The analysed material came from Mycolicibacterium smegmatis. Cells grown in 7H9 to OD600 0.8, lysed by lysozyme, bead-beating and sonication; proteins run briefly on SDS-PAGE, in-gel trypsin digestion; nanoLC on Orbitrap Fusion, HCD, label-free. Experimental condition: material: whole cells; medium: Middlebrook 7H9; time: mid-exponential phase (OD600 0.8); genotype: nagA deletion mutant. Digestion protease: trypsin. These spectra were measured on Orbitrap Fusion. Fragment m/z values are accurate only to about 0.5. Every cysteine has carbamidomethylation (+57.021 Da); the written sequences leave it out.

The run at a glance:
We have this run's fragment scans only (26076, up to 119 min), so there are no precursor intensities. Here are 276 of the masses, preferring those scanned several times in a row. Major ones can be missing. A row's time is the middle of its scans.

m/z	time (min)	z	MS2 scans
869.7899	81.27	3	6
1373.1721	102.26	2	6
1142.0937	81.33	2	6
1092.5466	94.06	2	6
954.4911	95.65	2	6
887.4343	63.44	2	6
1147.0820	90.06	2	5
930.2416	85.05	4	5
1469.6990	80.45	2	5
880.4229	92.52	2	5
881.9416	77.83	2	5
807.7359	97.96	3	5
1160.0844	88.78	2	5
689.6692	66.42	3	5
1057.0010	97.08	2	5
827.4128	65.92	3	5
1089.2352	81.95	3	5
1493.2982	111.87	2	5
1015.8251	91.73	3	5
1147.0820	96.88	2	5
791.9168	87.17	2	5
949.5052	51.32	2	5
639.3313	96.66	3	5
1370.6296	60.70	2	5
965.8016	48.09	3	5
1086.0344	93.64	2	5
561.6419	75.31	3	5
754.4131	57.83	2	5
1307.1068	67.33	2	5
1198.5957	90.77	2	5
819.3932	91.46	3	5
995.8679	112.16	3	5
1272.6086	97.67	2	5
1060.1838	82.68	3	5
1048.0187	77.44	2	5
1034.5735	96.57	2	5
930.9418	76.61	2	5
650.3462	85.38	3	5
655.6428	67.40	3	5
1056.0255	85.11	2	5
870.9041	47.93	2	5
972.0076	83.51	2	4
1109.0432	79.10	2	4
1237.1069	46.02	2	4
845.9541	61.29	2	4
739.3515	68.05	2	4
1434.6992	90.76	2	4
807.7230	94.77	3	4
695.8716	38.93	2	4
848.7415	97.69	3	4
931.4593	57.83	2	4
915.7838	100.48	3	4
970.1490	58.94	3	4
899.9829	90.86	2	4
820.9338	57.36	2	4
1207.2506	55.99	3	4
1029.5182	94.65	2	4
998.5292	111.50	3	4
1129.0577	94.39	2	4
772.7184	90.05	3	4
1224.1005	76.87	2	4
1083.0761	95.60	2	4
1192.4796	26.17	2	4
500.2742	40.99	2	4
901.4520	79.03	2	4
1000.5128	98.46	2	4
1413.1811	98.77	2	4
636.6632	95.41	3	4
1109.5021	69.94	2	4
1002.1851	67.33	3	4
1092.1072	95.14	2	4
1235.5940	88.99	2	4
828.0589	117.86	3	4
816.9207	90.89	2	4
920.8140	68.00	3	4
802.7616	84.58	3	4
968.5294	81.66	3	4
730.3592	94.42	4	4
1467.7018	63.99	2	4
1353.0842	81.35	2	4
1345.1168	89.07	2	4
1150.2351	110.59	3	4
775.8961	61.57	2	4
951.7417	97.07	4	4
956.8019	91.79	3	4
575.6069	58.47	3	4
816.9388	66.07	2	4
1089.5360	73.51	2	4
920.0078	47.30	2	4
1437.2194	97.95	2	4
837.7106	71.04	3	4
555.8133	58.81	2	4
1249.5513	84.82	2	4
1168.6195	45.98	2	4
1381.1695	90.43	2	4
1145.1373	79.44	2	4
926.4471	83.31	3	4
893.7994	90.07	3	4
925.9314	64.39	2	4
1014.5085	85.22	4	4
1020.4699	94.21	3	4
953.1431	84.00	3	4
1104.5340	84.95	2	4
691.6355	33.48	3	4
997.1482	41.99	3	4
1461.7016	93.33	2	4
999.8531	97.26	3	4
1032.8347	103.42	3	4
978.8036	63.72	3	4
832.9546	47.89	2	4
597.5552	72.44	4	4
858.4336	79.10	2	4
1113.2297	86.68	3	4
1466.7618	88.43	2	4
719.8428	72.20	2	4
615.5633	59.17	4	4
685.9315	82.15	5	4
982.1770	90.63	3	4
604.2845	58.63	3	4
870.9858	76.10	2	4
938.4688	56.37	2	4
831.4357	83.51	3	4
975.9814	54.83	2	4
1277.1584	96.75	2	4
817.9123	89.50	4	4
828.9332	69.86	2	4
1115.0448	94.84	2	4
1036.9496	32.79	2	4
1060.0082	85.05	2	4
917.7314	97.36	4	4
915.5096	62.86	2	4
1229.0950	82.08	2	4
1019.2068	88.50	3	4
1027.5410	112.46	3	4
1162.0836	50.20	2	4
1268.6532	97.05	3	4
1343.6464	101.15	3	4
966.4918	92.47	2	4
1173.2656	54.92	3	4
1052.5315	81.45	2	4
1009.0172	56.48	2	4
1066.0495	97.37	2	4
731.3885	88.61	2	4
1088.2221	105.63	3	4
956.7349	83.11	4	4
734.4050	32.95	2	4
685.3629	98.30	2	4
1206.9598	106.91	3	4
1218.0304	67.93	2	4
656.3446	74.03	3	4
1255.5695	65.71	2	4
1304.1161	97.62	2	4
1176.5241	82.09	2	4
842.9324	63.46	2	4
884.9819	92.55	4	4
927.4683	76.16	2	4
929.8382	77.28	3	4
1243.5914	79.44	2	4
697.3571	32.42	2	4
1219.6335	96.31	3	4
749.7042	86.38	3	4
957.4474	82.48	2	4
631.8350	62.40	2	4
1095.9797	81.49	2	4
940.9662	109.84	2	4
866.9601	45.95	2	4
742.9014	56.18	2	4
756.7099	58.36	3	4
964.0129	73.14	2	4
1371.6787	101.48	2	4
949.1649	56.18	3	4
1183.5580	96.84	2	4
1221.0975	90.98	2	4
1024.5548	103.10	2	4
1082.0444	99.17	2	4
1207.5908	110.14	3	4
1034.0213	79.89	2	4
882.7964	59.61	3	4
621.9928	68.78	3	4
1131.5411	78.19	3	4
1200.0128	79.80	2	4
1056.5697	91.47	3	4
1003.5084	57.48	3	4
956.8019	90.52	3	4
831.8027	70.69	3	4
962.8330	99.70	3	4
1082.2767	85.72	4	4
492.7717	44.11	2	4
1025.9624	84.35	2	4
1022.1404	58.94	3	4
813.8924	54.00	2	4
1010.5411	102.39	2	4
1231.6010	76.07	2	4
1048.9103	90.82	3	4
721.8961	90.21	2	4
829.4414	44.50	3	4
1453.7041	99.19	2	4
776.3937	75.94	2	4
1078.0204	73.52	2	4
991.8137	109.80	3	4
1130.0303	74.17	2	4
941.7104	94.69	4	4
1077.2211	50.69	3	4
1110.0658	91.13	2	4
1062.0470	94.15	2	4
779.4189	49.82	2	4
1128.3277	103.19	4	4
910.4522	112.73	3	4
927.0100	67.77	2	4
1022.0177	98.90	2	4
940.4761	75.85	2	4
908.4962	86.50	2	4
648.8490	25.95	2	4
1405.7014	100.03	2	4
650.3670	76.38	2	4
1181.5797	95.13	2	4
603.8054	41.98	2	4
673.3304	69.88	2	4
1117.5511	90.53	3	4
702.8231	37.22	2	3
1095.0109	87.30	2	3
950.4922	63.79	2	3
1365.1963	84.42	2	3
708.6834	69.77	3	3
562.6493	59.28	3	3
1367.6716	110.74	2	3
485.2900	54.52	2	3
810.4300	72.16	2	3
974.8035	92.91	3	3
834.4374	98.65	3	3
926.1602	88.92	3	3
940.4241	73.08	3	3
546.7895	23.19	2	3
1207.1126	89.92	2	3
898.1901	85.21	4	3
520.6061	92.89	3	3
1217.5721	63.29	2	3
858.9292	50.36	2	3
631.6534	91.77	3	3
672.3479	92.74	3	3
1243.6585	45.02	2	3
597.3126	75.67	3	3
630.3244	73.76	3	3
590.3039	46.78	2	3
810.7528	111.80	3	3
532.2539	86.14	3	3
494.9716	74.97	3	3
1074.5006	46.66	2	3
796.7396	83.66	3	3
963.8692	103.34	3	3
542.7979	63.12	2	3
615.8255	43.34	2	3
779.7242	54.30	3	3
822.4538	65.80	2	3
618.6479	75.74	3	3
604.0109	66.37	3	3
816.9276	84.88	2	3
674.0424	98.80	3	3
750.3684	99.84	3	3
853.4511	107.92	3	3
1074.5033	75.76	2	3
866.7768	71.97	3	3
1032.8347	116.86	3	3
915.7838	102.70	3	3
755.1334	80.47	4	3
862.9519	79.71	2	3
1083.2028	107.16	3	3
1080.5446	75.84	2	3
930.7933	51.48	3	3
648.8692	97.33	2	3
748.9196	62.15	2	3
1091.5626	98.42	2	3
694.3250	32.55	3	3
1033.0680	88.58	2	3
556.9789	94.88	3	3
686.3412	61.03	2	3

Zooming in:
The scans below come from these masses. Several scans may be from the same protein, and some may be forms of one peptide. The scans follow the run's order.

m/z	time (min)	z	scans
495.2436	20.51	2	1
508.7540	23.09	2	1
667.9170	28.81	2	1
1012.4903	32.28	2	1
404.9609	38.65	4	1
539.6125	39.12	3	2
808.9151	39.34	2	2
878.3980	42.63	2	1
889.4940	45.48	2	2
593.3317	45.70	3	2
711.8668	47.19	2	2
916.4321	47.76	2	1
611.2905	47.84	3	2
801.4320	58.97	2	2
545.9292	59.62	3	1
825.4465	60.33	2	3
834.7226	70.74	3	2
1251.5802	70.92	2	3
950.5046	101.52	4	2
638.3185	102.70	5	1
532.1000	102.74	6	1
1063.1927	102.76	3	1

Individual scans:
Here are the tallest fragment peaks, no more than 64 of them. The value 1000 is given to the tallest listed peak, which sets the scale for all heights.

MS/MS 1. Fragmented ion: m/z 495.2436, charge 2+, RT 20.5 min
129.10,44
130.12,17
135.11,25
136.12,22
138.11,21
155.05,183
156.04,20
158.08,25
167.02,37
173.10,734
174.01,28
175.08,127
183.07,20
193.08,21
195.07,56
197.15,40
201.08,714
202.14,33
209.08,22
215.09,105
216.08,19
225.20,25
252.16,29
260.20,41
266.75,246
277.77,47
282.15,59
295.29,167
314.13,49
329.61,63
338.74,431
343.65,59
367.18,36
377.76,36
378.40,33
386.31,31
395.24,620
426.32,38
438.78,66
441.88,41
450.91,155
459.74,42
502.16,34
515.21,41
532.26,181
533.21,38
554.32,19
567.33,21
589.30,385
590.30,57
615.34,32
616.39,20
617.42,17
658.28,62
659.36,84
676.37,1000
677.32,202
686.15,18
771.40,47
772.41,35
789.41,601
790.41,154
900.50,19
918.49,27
Possible peptides: {"AELSGHGYR": 0.99}
Protein: asparagine synthase (glutamine-hydrolyzing) (MSMEI_2532, I7FBU9)
Peak labels: 175.08 is y1; 395.24 is y3; 532.26 is y4; 266.75 is y4++; 589.30 is y5; 295.29 is y5++; 676.37 is y6; 338.74 is y6++; 789.41 is y7; 918.49 is y8; 459.74 is y8++; 201.08 is b2; 314.13 is b3; 158.08 is y1-NH3; 515.21 is y4-NH3; 658.28 is y6-H2O; 659.36 is y6-NH3; 771.40 is y7-H2O; 450.91 is y8-H2O++; 183.07 is b2-H2O; 173.10 is a2; 567.33 is a6; 533.21 is y4 13C; 590.30 is y5 13C; 677.32 is y6 13C; 790.41 is y7 13C

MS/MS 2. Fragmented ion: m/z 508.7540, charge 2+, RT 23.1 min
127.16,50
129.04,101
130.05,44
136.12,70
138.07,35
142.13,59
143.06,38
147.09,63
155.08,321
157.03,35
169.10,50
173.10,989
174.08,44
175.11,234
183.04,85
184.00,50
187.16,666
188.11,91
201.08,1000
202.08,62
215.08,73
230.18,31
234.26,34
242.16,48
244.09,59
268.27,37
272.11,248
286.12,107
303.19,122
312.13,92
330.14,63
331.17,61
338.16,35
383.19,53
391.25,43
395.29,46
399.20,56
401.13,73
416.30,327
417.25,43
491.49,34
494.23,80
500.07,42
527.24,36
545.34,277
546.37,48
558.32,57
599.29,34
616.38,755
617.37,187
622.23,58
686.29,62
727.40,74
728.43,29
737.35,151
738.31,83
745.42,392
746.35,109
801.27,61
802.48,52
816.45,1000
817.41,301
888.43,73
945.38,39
Possible peptides: {"AEAEAELQR": 0.99}
Protein: Inorganic pyrophosphatase (ppa, A0R597)
Peak labels: 175.11 is y1; 303.19 is y2; 416.30 is y3; 545.34 is y4; 616.38 is y5; 745.42 is y6; 816.45 is y7; 201.08 is b2; 272.11 is b3; 401.13 is b4; 157.03 is y1-H2O; 286.12 is y2-NH3; 527.24 is y4-H2O; 599.29 is y5-NH3; 727.40 is y6-H2O; 183.04 is b2-H2O; 383.19 is b4-H2O; 173.10 is a2; 244.09 is a3; 417.25 is y3 13C; 546.37 is y4 13C; 617.37 is y5 13C; 746.35 is y6 13C; 817.41 is y7 13C

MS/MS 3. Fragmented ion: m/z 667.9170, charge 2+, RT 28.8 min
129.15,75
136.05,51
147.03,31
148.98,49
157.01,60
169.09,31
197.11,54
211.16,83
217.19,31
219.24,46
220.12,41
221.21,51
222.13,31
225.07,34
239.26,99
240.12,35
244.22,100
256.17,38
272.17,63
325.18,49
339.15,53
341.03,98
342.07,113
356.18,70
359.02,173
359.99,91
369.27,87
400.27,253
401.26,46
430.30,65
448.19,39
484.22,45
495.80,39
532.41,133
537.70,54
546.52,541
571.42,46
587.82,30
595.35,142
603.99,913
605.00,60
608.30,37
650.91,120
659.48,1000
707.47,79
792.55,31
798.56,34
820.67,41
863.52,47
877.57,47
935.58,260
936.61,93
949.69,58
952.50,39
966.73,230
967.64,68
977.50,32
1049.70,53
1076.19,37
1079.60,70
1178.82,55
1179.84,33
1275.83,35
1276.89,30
Possible peptides: {"RVIPAAVIDRPK": 0.99}
Protein: asparagine synthase (glutamine-hydrolyzing) (MSMEI_2532, I7FBU9)
Peak labels: 147.03 is y1; 244.22 is y2; 400.27 is y3; 798.56 is y7; 966.73 is y9; 1079.60 is y10; 1178.82 is y11; 256.17 is b2; 369.27 is b3; 608.30 is b6; 707.47 is b7; 820.67 is b8; 935.58 is b9; 546.52 is b10++; 595.35 is b11++; 239.26 is b2-NH3; 792.55 is a8; 401.26 is y3 13C; 936.61 is b9 13C; 967.64 is y9 13C; 1179.84 is y11 13C

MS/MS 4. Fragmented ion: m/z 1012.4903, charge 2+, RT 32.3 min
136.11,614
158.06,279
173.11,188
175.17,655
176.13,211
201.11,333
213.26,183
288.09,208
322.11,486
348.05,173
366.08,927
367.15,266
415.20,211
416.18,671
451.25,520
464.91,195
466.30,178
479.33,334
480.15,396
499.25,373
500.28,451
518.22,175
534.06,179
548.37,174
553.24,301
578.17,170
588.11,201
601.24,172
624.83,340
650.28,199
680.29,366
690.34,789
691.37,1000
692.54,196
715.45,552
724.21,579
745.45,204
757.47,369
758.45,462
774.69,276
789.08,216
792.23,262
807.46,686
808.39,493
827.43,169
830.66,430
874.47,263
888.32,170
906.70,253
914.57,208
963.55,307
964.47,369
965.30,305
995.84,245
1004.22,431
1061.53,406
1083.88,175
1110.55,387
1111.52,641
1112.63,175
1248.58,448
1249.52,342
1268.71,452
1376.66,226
Possible peptides: {"YSDIVAQHFGTDHHQIR": 0.99}
Protein: asparagine synthase (glutamine-hydrolyzing) (MSMEI_2532, I7FBU9)
Peak labels: 175.17 is y1; 288.09 is y2; 416.18 is y3; 553.24 is y4; 690.34 is y5; 963.55 is y8; 1110.55 is y9; 366.08 is b3; 479.33 is b4; 578.17 is b5; 914.57 is b8; 1061.53 is b9; 158.06 is y1-NH3; 348.05 is b3-H2O; 451.25 is a4; 367.15 is b3 13C

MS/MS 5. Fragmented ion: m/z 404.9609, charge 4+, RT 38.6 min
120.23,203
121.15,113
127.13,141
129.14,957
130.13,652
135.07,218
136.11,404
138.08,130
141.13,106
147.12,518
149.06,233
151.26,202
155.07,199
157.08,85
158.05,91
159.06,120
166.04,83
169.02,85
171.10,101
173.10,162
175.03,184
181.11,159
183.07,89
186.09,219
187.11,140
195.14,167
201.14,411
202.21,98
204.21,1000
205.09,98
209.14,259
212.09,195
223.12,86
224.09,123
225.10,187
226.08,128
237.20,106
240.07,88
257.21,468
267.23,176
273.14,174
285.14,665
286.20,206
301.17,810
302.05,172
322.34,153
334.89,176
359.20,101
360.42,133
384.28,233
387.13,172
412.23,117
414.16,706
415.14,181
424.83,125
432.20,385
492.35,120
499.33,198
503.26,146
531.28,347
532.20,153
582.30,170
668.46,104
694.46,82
Possible peptides: {"HFFVHYKDLEPGK": 0.99}
Protein: Inorganic pyrophosphatase (ppa, A0R597)
Peak labels: 147.12 is y1; 204.21 is y2; 301.17 is y3; 285.14 is b2; 432.20 is b3; 531.28 is b4; 334.89 is b5++; 129.14 is y1-H2O; 186.09 is y2-H2O; 412.23 is y4-H2O; 414.16 is b3-H2O; 257.21 is a2; 120.23 is imm F; 136.11 is imm Y; 415.14 is b3-H2O 13C; 532.20 is b4 13C

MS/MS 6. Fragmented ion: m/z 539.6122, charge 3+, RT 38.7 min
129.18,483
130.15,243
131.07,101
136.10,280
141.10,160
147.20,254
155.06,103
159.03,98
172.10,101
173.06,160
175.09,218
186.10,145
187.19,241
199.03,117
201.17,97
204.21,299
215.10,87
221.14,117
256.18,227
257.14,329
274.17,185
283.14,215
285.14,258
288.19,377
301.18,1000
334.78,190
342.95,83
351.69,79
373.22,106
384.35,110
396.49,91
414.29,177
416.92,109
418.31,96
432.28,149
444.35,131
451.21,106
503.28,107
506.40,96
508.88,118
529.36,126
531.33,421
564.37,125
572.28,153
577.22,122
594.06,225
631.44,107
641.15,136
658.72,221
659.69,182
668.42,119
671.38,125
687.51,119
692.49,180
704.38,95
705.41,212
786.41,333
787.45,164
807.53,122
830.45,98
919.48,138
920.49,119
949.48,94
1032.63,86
Same neutral mass as scan 5, at another charge and at about the same time. Shared peaks include scan 5's b2, b3, b4, b5++, y1, y2 and y3.
Possible peptides: {"HFFVHYKDLEPGK": 0.99}
Protein: Inorganic pyrophosphatase (ppa, A0R597)
Peak labels: 147.20 is y1; 204.21 is y2; 301.18 is y3; 786.41 is y7; 949.48 is y8; 285.14 is b2; 432.28 is b3; 531.33 is b4; 668.42 is b5; 334.78 is b5++; 129.18 is y1-H2O; 187.19 is y2-NH3; 414.29 is b3-H2O; 257.14 is a2; 503.28 is a4; 136.10 is imm Y; 787.45 is y7 13C

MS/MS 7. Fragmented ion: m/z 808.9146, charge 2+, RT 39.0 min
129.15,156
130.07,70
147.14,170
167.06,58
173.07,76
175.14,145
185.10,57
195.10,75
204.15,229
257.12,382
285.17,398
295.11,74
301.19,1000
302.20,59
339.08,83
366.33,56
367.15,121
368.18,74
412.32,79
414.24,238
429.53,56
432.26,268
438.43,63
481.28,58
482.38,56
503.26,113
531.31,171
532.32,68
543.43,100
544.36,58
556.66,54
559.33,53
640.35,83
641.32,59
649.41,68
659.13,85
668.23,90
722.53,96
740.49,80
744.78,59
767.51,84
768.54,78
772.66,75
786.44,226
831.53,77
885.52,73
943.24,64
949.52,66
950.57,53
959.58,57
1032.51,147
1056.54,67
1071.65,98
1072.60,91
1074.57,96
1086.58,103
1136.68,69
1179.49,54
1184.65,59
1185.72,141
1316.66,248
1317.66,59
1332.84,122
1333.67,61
Same neutral mass as scan 6, in a different charge state and at about the same time. The peaks in common include that scan's b3, b4, b5, y1, y2, y3, y7 and y8.
Possible peptides: {"HFFVHYKDLEPGK": 0.99}
Protein: Inorganic pyrophosphatase (ppa, A0R597)
Peak labels: 147.14 is y1; 204.15 is y2; 301.19 is y3; 543.43 is y5; 786.44 is y7; 949.52 is y8; 1086.58 is y9; 1185.72 is y10; 1332.84 is y11; 740.49 is y12++; 285.17 is b2; 432.26 is b3; 531.31 is b4; 668.23 is b5; 831.53 is b6; 959.58 is b7; 1074.57 is b8; 1316.66 is b10; 659.13 is b10++; 129.15 is y1-H2O; 412.32 is y4-H2O; 414.24 is b3-H2O; 1056.54 is b8-H2O; 257.12 is a2; 503.26 is a4; 640.35 is a5 or y6-H2O; 532.32 is b4 13C; 1317.66 is b10 13C; 1333.67 is y11 13C

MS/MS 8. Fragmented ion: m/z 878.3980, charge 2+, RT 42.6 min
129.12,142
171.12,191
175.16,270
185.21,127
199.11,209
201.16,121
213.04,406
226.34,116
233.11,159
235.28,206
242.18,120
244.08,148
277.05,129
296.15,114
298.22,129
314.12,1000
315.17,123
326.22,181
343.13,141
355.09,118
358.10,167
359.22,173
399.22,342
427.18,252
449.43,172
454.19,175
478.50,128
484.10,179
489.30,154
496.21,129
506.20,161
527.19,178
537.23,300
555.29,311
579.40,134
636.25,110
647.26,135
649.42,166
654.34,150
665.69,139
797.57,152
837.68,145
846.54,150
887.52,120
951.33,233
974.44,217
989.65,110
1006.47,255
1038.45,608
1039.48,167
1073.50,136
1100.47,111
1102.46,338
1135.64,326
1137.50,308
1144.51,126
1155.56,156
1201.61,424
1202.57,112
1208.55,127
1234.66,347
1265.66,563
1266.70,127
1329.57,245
Possible peptides: {"TPDIGAVSAM[Oxidation]AETM[Oxidation]SSR": 0.99}
Protein: asparagine synthase (glutamine-hydrolyzing) (MSMEI_2532, I7FBU9)
Peak labels: 175.16 is y1; 496.21 is y4; 1102.46 is y10; 1201.61 is y11; 1329.57 is y13; 199.11 is b2; 314.12 is b3; 427.18 is b4; 484.10 is b5; 555.29 is b6; 654.34 is b7; 296.15 is b3-H2O; 537.23 is b6-H2O; 636.25 is b7-H2O; 171.12 is a2; 399.22 is a4; 1202.57 is y11 13C

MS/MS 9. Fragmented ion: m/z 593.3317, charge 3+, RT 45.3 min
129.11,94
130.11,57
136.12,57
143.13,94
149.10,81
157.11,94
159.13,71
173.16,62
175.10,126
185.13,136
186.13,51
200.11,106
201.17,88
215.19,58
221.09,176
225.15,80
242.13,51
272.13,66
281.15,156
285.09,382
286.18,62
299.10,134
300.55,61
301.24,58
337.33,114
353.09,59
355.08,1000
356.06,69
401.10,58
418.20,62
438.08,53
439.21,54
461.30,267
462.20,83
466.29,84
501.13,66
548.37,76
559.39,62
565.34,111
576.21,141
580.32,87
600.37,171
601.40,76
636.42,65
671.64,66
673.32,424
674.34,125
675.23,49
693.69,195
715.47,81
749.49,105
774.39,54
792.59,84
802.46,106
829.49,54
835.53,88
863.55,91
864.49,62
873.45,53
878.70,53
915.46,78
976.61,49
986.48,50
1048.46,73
Possible peptides: {"KVPPASIVAIEPDGTQR": 0.99}
Protein: asparagine synthase (glutamine-hydrolyzing) (MSMEI_2532, I7FBU9)
Peak labels: 175.10 is y1; 461.30 is y4; 576.21 is y5; 673.32 is y6; 337.33 is y6++; 915.46 is y8; 986.48 is y9; 580.32 is b6; 792.59 is b8; 863.55 is b9; 976.61 is b10; 157.11 is y1-H2O; 285.09 is y2-H2O; 200.11 is a2; 802.46 is y7 or b16++; 462.20 is y4 13C; 674.34 is y6 13C; 864.49 is b9 13C

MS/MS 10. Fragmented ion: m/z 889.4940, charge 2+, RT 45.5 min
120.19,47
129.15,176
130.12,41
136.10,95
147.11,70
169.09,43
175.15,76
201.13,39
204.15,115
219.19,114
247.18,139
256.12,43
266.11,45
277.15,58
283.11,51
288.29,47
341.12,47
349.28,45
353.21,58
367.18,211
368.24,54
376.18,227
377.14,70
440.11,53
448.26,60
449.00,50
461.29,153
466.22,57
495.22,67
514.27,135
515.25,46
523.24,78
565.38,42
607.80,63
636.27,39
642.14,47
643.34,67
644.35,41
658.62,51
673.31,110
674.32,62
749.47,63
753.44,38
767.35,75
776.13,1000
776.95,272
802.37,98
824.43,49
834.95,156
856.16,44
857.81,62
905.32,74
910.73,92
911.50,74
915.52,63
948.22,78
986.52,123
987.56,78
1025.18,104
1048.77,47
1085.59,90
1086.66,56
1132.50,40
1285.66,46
The same neutral mass as scan 9, in a different charge state and at about the same time. Shared peaks include scan 9's y1, y4, y6, y8 and y9.
Possible peptides: {"KVPPASIVAIEPDGTQR": 0.99}
Protein: asparagine synthase (glutamine-hydrolyzing) (MSMEI_2532, I7FBU9)
Peak labels: 175.15 is y1; 461.29 is y4; 673.31 is y6; 802.37 is y7; 915.52 is y8; 986.52 is y9; 1085.59 is y10; 1285.66 is y12; 643.34 is y12++; 776.13 is y15++; 674.32 is y6 13C; 987.56 is y9 13C; 1086.66 is y10 13C

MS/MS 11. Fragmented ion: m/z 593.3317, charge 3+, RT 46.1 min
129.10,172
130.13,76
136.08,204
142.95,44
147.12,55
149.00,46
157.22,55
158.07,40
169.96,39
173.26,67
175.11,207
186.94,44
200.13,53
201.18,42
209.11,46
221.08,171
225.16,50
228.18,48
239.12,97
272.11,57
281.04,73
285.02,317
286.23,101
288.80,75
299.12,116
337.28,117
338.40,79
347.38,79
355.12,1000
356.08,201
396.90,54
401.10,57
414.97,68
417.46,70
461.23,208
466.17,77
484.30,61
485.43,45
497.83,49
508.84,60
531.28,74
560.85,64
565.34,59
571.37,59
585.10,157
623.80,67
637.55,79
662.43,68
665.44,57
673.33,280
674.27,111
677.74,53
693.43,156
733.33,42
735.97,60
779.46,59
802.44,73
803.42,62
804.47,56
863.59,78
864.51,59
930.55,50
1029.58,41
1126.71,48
The same precursor as scan 9. Shared peaks include scan 9's b9, y1, y4, y6 and y6++.
Possible peptides: {"KVPPASIVAIEPDGTQR": 0.99}
Protein: asparagine synthase (glutamine-hydrolyzing) (MSMEI_2532, I7FBU9)
Peak labels: 175.11 is y1; 461.23 is y4; 673.33 is y6; 337.28 is y6++; 228.18 is b2; 693.43 is b7; 396.90 is b8++; 863.59 is b9; 200.13 is a2; 665.44 is a7; 674.27 is y6 13C

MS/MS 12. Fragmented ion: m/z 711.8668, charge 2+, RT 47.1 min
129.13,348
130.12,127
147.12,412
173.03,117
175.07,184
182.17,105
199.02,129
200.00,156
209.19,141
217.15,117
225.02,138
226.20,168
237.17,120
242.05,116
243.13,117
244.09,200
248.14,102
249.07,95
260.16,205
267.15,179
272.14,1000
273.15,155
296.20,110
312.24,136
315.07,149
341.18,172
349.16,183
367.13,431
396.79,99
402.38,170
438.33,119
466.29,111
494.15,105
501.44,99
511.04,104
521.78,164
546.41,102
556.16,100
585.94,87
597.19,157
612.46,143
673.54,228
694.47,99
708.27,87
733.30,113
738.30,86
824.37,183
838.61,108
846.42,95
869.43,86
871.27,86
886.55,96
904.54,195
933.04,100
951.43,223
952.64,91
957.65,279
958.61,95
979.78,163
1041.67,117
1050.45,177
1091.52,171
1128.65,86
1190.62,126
Possible peptides: {"FFSHSDTEVLIK": 0.99}
Protein: asparagine synthase (glutamine-hydrolyzing) (MSMEI_2532, I7FBU9)
Peak labels: 147.12 is y1; 260.16 is y2; 904.54 is y8; 1041.67 is y9; 1128.65 is y10; 951.43 is b8; 1050.45 is b9; 129.13 is y1-H2O; 267.15 is a2

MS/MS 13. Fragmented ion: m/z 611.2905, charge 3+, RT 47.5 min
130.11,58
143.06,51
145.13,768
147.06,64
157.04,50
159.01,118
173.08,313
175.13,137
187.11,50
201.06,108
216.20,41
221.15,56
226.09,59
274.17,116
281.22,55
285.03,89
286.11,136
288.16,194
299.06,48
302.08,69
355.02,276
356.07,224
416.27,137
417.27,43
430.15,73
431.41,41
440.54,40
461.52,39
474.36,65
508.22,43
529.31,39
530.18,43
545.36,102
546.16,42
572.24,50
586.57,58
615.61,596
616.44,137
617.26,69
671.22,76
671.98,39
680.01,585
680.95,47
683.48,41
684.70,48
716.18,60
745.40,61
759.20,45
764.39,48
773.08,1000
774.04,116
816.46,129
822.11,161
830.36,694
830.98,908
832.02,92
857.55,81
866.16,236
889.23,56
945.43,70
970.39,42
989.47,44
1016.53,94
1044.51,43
Compared with scan 2, the neutral mass is about 815.36 Da heavier. The peaks in common include that scan's y1, y3, y4, y6 and y7.
Possible peptides: {"TADWEGRAEAEAELQR": 0.99}
Protein: Inorganic pyrophosphatase (ppa, A0R597)
Peak labels: 175.13 is y1; 416.27 is y3; 545.36 is y4; 745.40 is y6; 816.46 is y7; 945.43 is y8; 615.61 is y11++; 680.01 is y12++; 773.08 is y13++; 830.36 is y14++; 866.16 is y15++; 173.08 is b2; 288.16 is b3; 474.36 is b4; 286.11 is y2-NH3; 145.13 is a2; 1016.53 is y9 or b9; 159.01 is imm W; 417.27 is y3 13C

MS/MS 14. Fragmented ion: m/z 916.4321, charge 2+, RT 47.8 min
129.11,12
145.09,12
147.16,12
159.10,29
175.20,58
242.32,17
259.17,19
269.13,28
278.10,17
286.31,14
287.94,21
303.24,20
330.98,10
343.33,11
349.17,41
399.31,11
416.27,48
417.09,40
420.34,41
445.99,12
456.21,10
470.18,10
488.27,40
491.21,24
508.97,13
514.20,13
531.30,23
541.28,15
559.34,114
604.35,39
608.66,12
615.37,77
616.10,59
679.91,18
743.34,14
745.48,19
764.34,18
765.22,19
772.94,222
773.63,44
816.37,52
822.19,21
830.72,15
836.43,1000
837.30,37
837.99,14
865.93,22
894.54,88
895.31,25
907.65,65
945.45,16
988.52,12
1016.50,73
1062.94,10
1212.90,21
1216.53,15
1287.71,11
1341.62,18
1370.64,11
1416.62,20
The same neutral mass as scan 13, at another charge and at about the same time. Recurring here: that scan's b3, y1, y3, y11++, y13++ and y15++.
Possible peptides: {"TADWEGRAEAEAELQR": 0.99}
Protein: Inorganic pyrophosphatase (ppa, A0R597)
Peak labels: 175.20 is y1; 303.24 is y2; 416.27 is y3; 615.37 is y11++; 772.94 is y13++; 865.93 is y15++; 287.94 is b3; 907.65 is precursor-H2O++; 159.10 is imm W

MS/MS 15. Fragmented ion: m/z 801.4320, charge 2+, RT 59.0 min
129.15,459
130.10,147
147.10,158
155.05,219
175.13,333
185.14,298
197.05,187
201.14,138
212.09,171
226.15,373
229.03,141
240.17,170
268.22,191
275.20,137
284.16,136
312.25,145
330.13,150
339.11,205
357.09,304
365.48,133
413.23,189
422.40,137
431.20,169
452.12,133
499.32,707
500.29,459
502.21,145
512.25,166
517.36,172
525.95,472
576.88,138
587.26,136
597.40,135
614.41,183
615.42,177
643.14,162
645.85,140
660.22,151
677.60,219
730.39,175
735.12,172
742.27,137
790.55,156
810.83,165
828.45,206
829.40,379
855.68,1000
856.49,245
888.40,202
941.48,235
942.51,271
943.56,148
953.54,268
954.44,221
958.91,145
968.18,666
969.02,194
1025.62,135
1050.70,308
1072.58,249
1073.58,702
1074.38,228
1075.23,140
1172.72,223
Possible peptides: {"LDTTVMLVDDPVKR": 0.99}
Protein: asparagine synthase (glutamine-hydrolyzing) (MSMEI_2532, I7FBU9)
Peak labels: 175.13 is y1; 499.32 is y4; 614.41 is y5; 828.45 is y7; 941.48 is y8; 1072.58 is y9; 229.03 is b2; 330.13 is b3; 431.20 is b4; 413.23 is b4-H2O; 512.25 is b5-H2O; 201.14 is a2; 502.21 is a5

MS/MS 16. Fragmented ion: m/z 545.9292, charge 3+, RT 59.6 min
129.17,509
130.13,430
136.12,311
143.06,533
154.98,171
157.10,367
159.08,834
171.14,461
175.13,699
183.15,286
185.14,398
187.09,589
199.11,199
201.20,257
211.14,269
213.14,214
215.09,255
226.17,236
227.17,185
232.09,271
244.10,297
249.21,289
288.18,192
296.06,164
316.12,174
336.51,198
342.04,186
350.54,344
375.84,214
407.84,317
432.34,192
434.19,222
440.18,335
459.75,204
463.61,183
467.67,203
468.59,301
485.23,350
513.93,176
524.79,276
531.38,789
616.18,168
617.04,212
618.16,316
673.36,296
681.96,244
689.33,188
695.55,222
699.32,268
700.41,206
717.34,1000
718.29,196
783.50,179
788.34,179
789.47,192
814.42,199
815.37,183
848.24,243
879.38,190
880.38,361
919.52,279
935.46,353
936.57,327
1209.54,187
Possible peptides: {"RVDNMTMAWGLEGR": 0.99}
Protein: asparagine synthase (glutamine-hydrolyzing) (MSMEI_2532, I7FBU9)
Peak labels: 175.13 is y1; 232.09 is y2; 531.38 is y5; 788.34 is y7; 485.23 is b4; 616.18 is b5; 848.24 is b7; 157.10 is y1-H2O; 215.09 is y2-NH3; 681.96 is y12-H2O++; 129.17 is a1; 689.33 is a6; 699.32 is b6-H2O or y6-H2O; 717.34 is y6 or b6; 919.52 is y8 or b8; 159.08 is imm W

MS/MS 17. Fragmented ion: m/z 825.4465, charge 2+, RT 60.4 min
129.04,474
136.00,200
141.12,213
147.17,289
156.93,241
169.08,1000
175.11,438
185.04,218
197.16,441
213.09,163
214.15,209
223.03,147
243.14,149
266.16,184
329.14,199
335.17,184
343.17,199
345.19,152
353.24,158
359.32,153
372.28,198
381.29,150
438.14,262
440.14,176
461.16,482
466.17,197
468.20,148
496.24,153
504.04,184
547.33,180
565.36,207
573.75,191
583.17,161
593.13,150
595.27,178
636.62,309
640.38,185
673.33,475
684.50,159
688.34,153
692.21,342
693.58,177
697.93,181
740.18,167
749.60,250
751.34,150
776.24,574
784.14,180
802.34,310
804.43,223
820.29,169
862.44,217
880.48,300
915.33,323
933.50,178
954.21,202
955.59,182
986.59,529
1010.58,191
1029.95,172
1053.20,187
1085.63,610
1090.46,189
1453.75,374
Against scan 9, this peptide measures about 128.09 Da lighter. Shared peaks include that scan's y1, y4, y6, y8 and y9.
Possible peptides: {"VPPASIVAIEPDGTQR": 0.99}
Protein: asparagine synthase (glutamine-hydrolyzing) (MSMEI_2532, I7FBU9)
Peak labels: 175.11 is y1; 461.16 is y4; 673.33 is y6; 802.34 is y7; 915.33 is y8; 986.59 is y9; 1085.63 is y10; 1453.75 is y14; 776.24 is y15++; 197.16 is b2; 565.36 is b6; 547.33 is b6-H2O; 169.08 is a2; 266.16 is a3

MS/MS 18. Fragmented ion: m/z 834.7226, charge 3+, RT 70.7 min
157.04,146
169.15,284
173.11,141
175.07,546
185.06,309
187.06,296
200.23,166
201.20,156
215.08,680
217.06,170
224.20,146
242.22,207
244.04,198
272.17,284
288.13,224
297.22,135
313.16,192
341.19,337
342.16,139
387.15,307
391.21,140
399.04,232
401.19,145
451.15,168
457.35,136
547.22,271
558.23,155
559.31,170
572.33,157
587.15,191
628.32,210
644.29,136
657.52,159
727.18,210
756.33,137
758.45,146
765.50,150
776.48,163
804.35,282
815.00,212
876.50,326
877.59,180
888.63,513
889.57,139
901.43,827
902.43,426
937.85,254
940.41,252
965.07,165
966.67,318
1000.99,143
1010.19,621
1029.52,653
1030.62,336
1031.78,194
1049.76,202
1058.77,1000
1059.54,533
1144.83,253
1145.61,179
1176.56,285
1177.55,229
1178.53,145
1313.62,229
Possible peptides: {"VDGDPSGVFVTDHFGAPGAETGVDR": 0.99}
Protein: asparagine synthase (glutamine-hydrolyzing) (MSMEI_2532, I7FBU9)
Peak labels: 175.07 is y1; 547.22 is y5; 804.35 is y8; 901.43 is y9; 1029.52 is y11; 1176.56 is y12; 1313.62 is y13; 657.52 is y13++; 765.50 is y15++; 815.00 is y16++; 888.63 is y17++; 937.85 is y18++; 966.67 is y19++; 1010.19 is y20++; 1058.77 is y21++; 1144.83 is y23++; 215.08 is b2; 272.17 is b3; 387.15 is b4; 628.32 is b7; 727.18 is b8; 1000.99 is y20-H2O++; 187.06 is a2; 244.04 is a3; 902.43 is y9 13C; 1030.62 is y11 13C; 1177.55 is y12 13C

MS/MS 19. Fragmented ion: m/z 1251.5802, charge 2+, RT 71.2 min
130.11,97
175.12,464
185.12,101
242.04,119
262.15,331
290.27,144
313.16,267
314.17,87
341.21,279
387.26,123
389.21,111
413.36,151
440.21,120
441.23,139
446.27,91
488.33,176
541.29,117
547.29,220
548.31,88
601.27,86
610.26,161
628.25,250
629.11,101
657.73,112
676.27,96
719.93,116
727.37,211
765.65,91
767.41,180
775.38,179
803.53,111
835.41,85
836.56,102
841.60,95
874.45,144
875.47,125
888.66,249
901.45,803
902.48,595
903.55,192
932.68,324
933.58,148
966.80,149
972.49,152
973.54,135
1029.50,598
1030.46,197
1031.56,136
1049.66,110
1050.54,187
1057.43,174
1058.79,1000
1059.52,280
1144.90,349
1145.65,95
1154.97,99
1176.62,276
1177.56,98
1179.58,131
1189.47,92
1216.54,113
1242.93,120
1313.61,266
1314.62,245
Same neutral mass as scan 18, in a different charge state and at about the same time. Recurring here: scan 18's y5, y9, y11, y12, y13, y17++, y21++ and y23++.
Possible peptides: {"VDGDPSGVFVTDHFGAPGAETGVDR": 0.99}
Protein: asparagine synthase (glutamine-hydrolyzing) (MSMEI_2532, I7FBU9)
Peak labels: 175.12 is y1; 290.27 is y2; 389.21 is y3; 446.27 is y4; 547.29 is y5; 676.27 is y6; 901.45 is y9; 972.49 is y10; 1029.50 is y11; 1176.62 is y12; 1313.61 is y13; 888.66 is y17++; 1058.79 is y21++; 1144.90 is y23++; 387.26 is b4; 628.25 is b7; 727.37 is b8; 874.45 is b9; 1189.47 is b12; 610.26 is b7-H2O; 548.31 is y5 13C; 629.11 is b7 13C; 902.48 is y9 13C; 1030.46 is y11 13C; 1177.56 is y12 13C; 1314.62 is y13 13C

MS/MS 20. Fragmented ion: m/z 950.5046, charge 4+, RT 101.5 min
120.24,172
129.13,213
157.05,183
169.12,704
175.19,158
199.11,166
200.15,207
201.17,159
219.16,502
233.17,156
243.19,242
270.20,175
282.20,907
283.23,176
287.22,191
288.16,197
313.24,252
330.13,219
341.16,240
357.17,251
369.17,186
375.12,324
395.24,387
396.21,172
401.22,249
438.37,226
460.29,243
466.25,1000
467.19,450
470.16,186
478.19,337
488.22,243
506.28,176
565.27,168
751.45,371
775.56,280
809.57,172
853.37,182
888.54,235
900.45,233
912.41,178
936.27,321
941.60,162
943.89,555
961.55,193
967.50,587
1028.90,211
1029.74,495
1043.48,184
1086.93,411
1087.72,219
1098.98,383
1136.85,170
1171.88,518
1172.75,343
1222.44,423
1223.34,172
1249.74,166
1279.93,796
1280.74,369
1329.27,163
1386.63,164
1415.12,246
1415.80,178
Possible peptides: {"FASSLPALLAGGGVDTGIDSVALHHYLTFHSVVPPPR": 0.99}
Protein: asparagine synthase (glutamine-hydrolyzing) (MSMEI_2532, I7FBU9)
Peak labels: 175.19 is y1; 369.17 is y3; 466.25 is y4; 565.27 is y5; 751.45 is y7; 888.54 is y8; 1249.74 is y11; 936.27 is y16++; 1086.93 is y19++; 1171.88 is y21++; 1222.44 is y22++; 1279.93 is y23++; 1329.27 is y24++; 1386.63 is y26++; 1415.12 is y27++; 943.89 is y27+++; 967.50 is y28+++; 1098.98 is y32+++; 219.16 is b2; 506.28 is b5; 900.45 is b9; 157.05 is y1-H2O; 288.16 is b3-H2O; 375.12 is b4-H2O; 488.22 is b5-H2O; 775.56 is y13++ or y21-H2O+++

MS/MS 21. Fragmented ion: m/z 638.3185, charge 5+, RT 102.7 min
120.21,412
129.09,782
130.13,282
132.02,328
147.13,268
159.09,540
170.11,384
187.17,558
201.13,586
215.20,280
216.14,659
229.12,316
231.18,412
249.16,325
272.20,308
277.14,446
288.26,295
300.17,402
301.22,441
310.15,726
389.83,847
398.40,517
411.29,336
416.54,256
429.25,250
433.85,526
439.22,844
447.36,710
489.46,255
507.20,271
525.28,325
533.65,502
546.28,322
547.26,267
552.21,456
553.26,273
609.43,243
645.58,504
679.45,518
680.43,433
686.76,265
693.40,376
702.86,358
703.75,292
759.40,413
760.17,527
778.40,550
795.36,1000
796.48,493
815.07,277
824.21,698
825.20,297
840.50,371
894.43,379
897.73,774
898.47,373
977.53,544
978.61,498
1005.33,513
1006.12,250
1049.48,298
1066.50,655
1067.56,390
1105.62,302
Possible peptides: {"WDHIQDVGDISQFELDAIKHFFVHYK": 0.99}
Protein: Inorganic pyrophosphatase (ppa, A0R597)
Peak labels: 147.13 is y1; 310.15 is y2; 447.36 is y3; 546.28 is y4; 693.40 is y5; 840.50 is y6; 977.53 is y7; 489.46 is y7++; 1105.62 is y8; 824.21 is y13++; 897.73 is y14++; 1005.33 is y16++; 439.22 is b3; 552.21 is b4; 795.36 is b6; 398.40 is b6++; 894.43 is b7; 1066.50 is b9; 129.09 is y1-H2O; 429.25 is y3-H2O; 815.07 is y13-H2O++; 1049.48 is b9-NH3; 411.29 is a3; 120.21 is imm F; 159.09 is imm W; 796.48 is b6 13C; 1067.56 is b9 13C

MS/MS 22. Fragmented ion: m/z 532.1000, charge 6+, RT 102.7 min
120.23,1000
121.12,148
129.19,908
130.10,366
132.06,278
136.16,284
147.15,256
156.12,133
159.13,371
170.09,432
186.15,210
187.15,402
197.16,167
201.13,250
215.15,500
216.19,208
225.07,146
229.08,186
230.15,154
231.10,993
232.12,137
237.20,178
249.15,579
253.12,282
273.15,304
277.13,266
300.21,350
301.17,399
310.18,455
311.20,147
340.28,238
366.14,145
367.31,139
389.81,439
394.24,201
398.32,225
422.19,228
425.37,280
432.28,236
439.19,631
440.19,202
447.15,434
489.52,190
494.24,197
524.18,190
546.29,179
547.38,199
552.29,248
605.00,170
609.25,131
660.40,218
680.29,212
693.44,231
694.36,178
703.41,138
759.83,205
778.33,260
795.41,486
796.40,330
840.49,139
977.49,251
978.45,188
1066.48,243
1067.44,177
The same neutral mass as scan 21, in a different charge state and at about the same time. Shared peaks include scan 21's b9, y1, y2, y3, y4, y5, y6 and y7.
Possible peptides: {"WDHIQDVGDISQFELDAIKHFFVHYK": 0.99}
Protein: Inorganic pyrophosphatase (ppa, A0R597)
Peak labels: 147.15 is y1; 310.18 is y2; 447.15 is y3; 546.29 is y4; 693.44 is y5; 840.49 is y6; 977.49 is y7; 439.19 is b3; 552.29 is b4; 680.29 is b5; 795.41 is b6; 398.32 is b6++; 1066.48 is b9; 129.19 is y1-H2O; 778.33 is b6-NH3; 120.23 is imm F; 136.16 is imm Y; 159.13 is imm W; 440.19 is b3 13C; 978.45 is y7 13C; 1067.44 is b9 13C

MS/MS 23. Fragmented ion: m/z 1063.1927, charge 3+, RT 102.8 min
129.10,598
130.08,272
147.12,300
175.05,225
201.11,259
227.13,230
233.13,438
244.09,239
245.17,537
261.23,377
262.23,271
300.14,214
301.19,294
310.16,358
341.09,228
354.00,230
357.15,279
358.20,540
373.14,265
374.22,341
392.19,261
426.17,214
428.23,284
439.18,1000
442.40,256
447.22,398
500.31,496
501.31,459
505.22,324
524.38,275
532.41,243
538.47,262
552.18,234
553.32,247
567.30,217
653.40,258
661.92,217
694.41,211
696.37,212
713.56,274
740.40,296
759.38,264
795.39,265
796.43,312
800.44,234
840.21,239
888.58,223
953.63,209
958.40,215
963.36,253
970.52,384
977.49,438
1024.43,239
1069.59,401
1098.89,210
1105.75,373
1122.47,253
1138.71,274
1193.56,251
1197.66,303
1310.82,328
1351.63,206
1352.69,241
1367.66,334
Same neutral mass as scan 22, at another charge and at about the same time. Recurring here: scan 22's b3, b4, b6, y1, y2, y3 and y7.
Possible peptides: {"WDHIQDVGDISQFELDAIKHFFVHYK": 0.90}
Protein: Inorganic pyrophosphatase (ppa, A0R597)
Peak labels: 147.12 is y1; 310.16 is y2; 447.22 is y3; 977.49 is y7; 553.32 is y8++; 439.18 is b3; 552.18 is b4; 795.39 is b6; 129.10 is y1-H2O; 888.58 is y14-H2O++; 1138.71 is y19-H2O++; 1105.75 is y8 or b19++

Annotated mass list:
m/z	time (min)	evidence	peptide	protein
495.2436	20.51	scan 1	AELSGHGYR	asparagine synthase (glutamine-hydrolyzing) (I7FBU9)
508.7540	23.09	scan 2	AEAEAELQR	ppa
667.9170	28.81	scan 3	RVIPAAVIDRPK	asparagine synthase (glutamine-hydrolyzing) (I7FBU9)
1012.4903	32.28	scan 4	YSDIVAQHFGTDHHQIR	asparagine synthase (glutamine-hydrolyzing) (I7FBU9)
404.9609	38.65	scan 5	HFFVHYKDLEPGK	ppa
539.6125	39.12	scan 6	HFFVHYKDLEPGK	ppa
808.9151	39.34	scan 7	HFFVHYKDLEPGK	ppa
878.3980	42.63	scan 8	TPDIGAVSAM[Oxidation]AETM[Oxidation]SSR	asparagine synthase (glutamine-hydrolyzing) (I7FBU9)
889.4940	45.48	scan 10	KVPPASIVAIEPDGTQR	asparagine synthase (glutamine-hydrolyzing) (I7FBU9)
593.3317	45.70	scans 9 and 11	KVPPASIVAIEPDGTQR	asparagine synthase (glutamine-hydrolyzing) (I7FBU9)
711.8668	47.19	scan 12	FFSHSDTEVLIK	asparagine synthase (glutamine-hydrolyzing) (I7FBU9)
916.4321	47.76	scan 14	TADWEGRAEAEAELQR	ppa
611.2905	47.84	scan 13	TADWEGRAEAEAELQR	ppa
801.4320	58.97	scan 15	LDTTVMLVDDPVKR	asparagine synthase (glutamine-hydrolyzing) (I7FBU9)
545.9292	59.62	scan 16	RVDNMTMAWGLEGR	asparagine synthase (glutamine-hydrolyzing) (I7FBU9)
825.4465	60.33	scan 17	VPPASIVAIEPDGTQR	asparagine synthase (glutamine-hydrolyzing) (I7FBU9)
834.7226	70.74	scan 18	VDGDPSGVFVTDHFGAPGAETGVDR	asparagine synthase (glutamine-hydrolyzing) (I7FBU9)
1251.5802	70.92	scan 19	VDGDPSGVFVTDHFGAPGAETGVDR	asparagine synthase (glutamine-hydrolyzing) (I7FBU9)
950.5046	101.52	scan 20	FASSLPALLAGGGVDTGIDSVALHHYLTFHSVVPPPR	asparagine synthase (glutamine-hydrolyzing) (I7FBU9)
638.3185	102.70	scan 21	WDHIQDVGDISQFELDAIKHFFVHYK	ppa
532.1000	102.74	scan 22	WDHIQDVGDISQFELDAIKHFFVHYK	ppa
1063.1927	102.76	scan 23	WDHIQDVGDISQFELDAIKHFFVHYK	ppa

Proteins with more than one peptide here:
- Scans 1, 3, 4, 8, 9, 10, 11, 12, 15, 16, 17, 18, 19 and 20: 11 peptides of asparagine synthase (glutamine-hydrolyzing) (MSMEI_2532, I7FBU9). These scans cover residues 14-30, 86-106, 158-194, 202-218, 308-324, 423-447, 451-477 and 512-523 of its 601 residues.
- Scans 2, 5, 6, 7, 13, 14, 21, 22 and 23: 4 peptides of Inorganic pyrophosphatase (ppa, A0R597). These scans cover residues 102-133 and 137-152 of its 162 residues.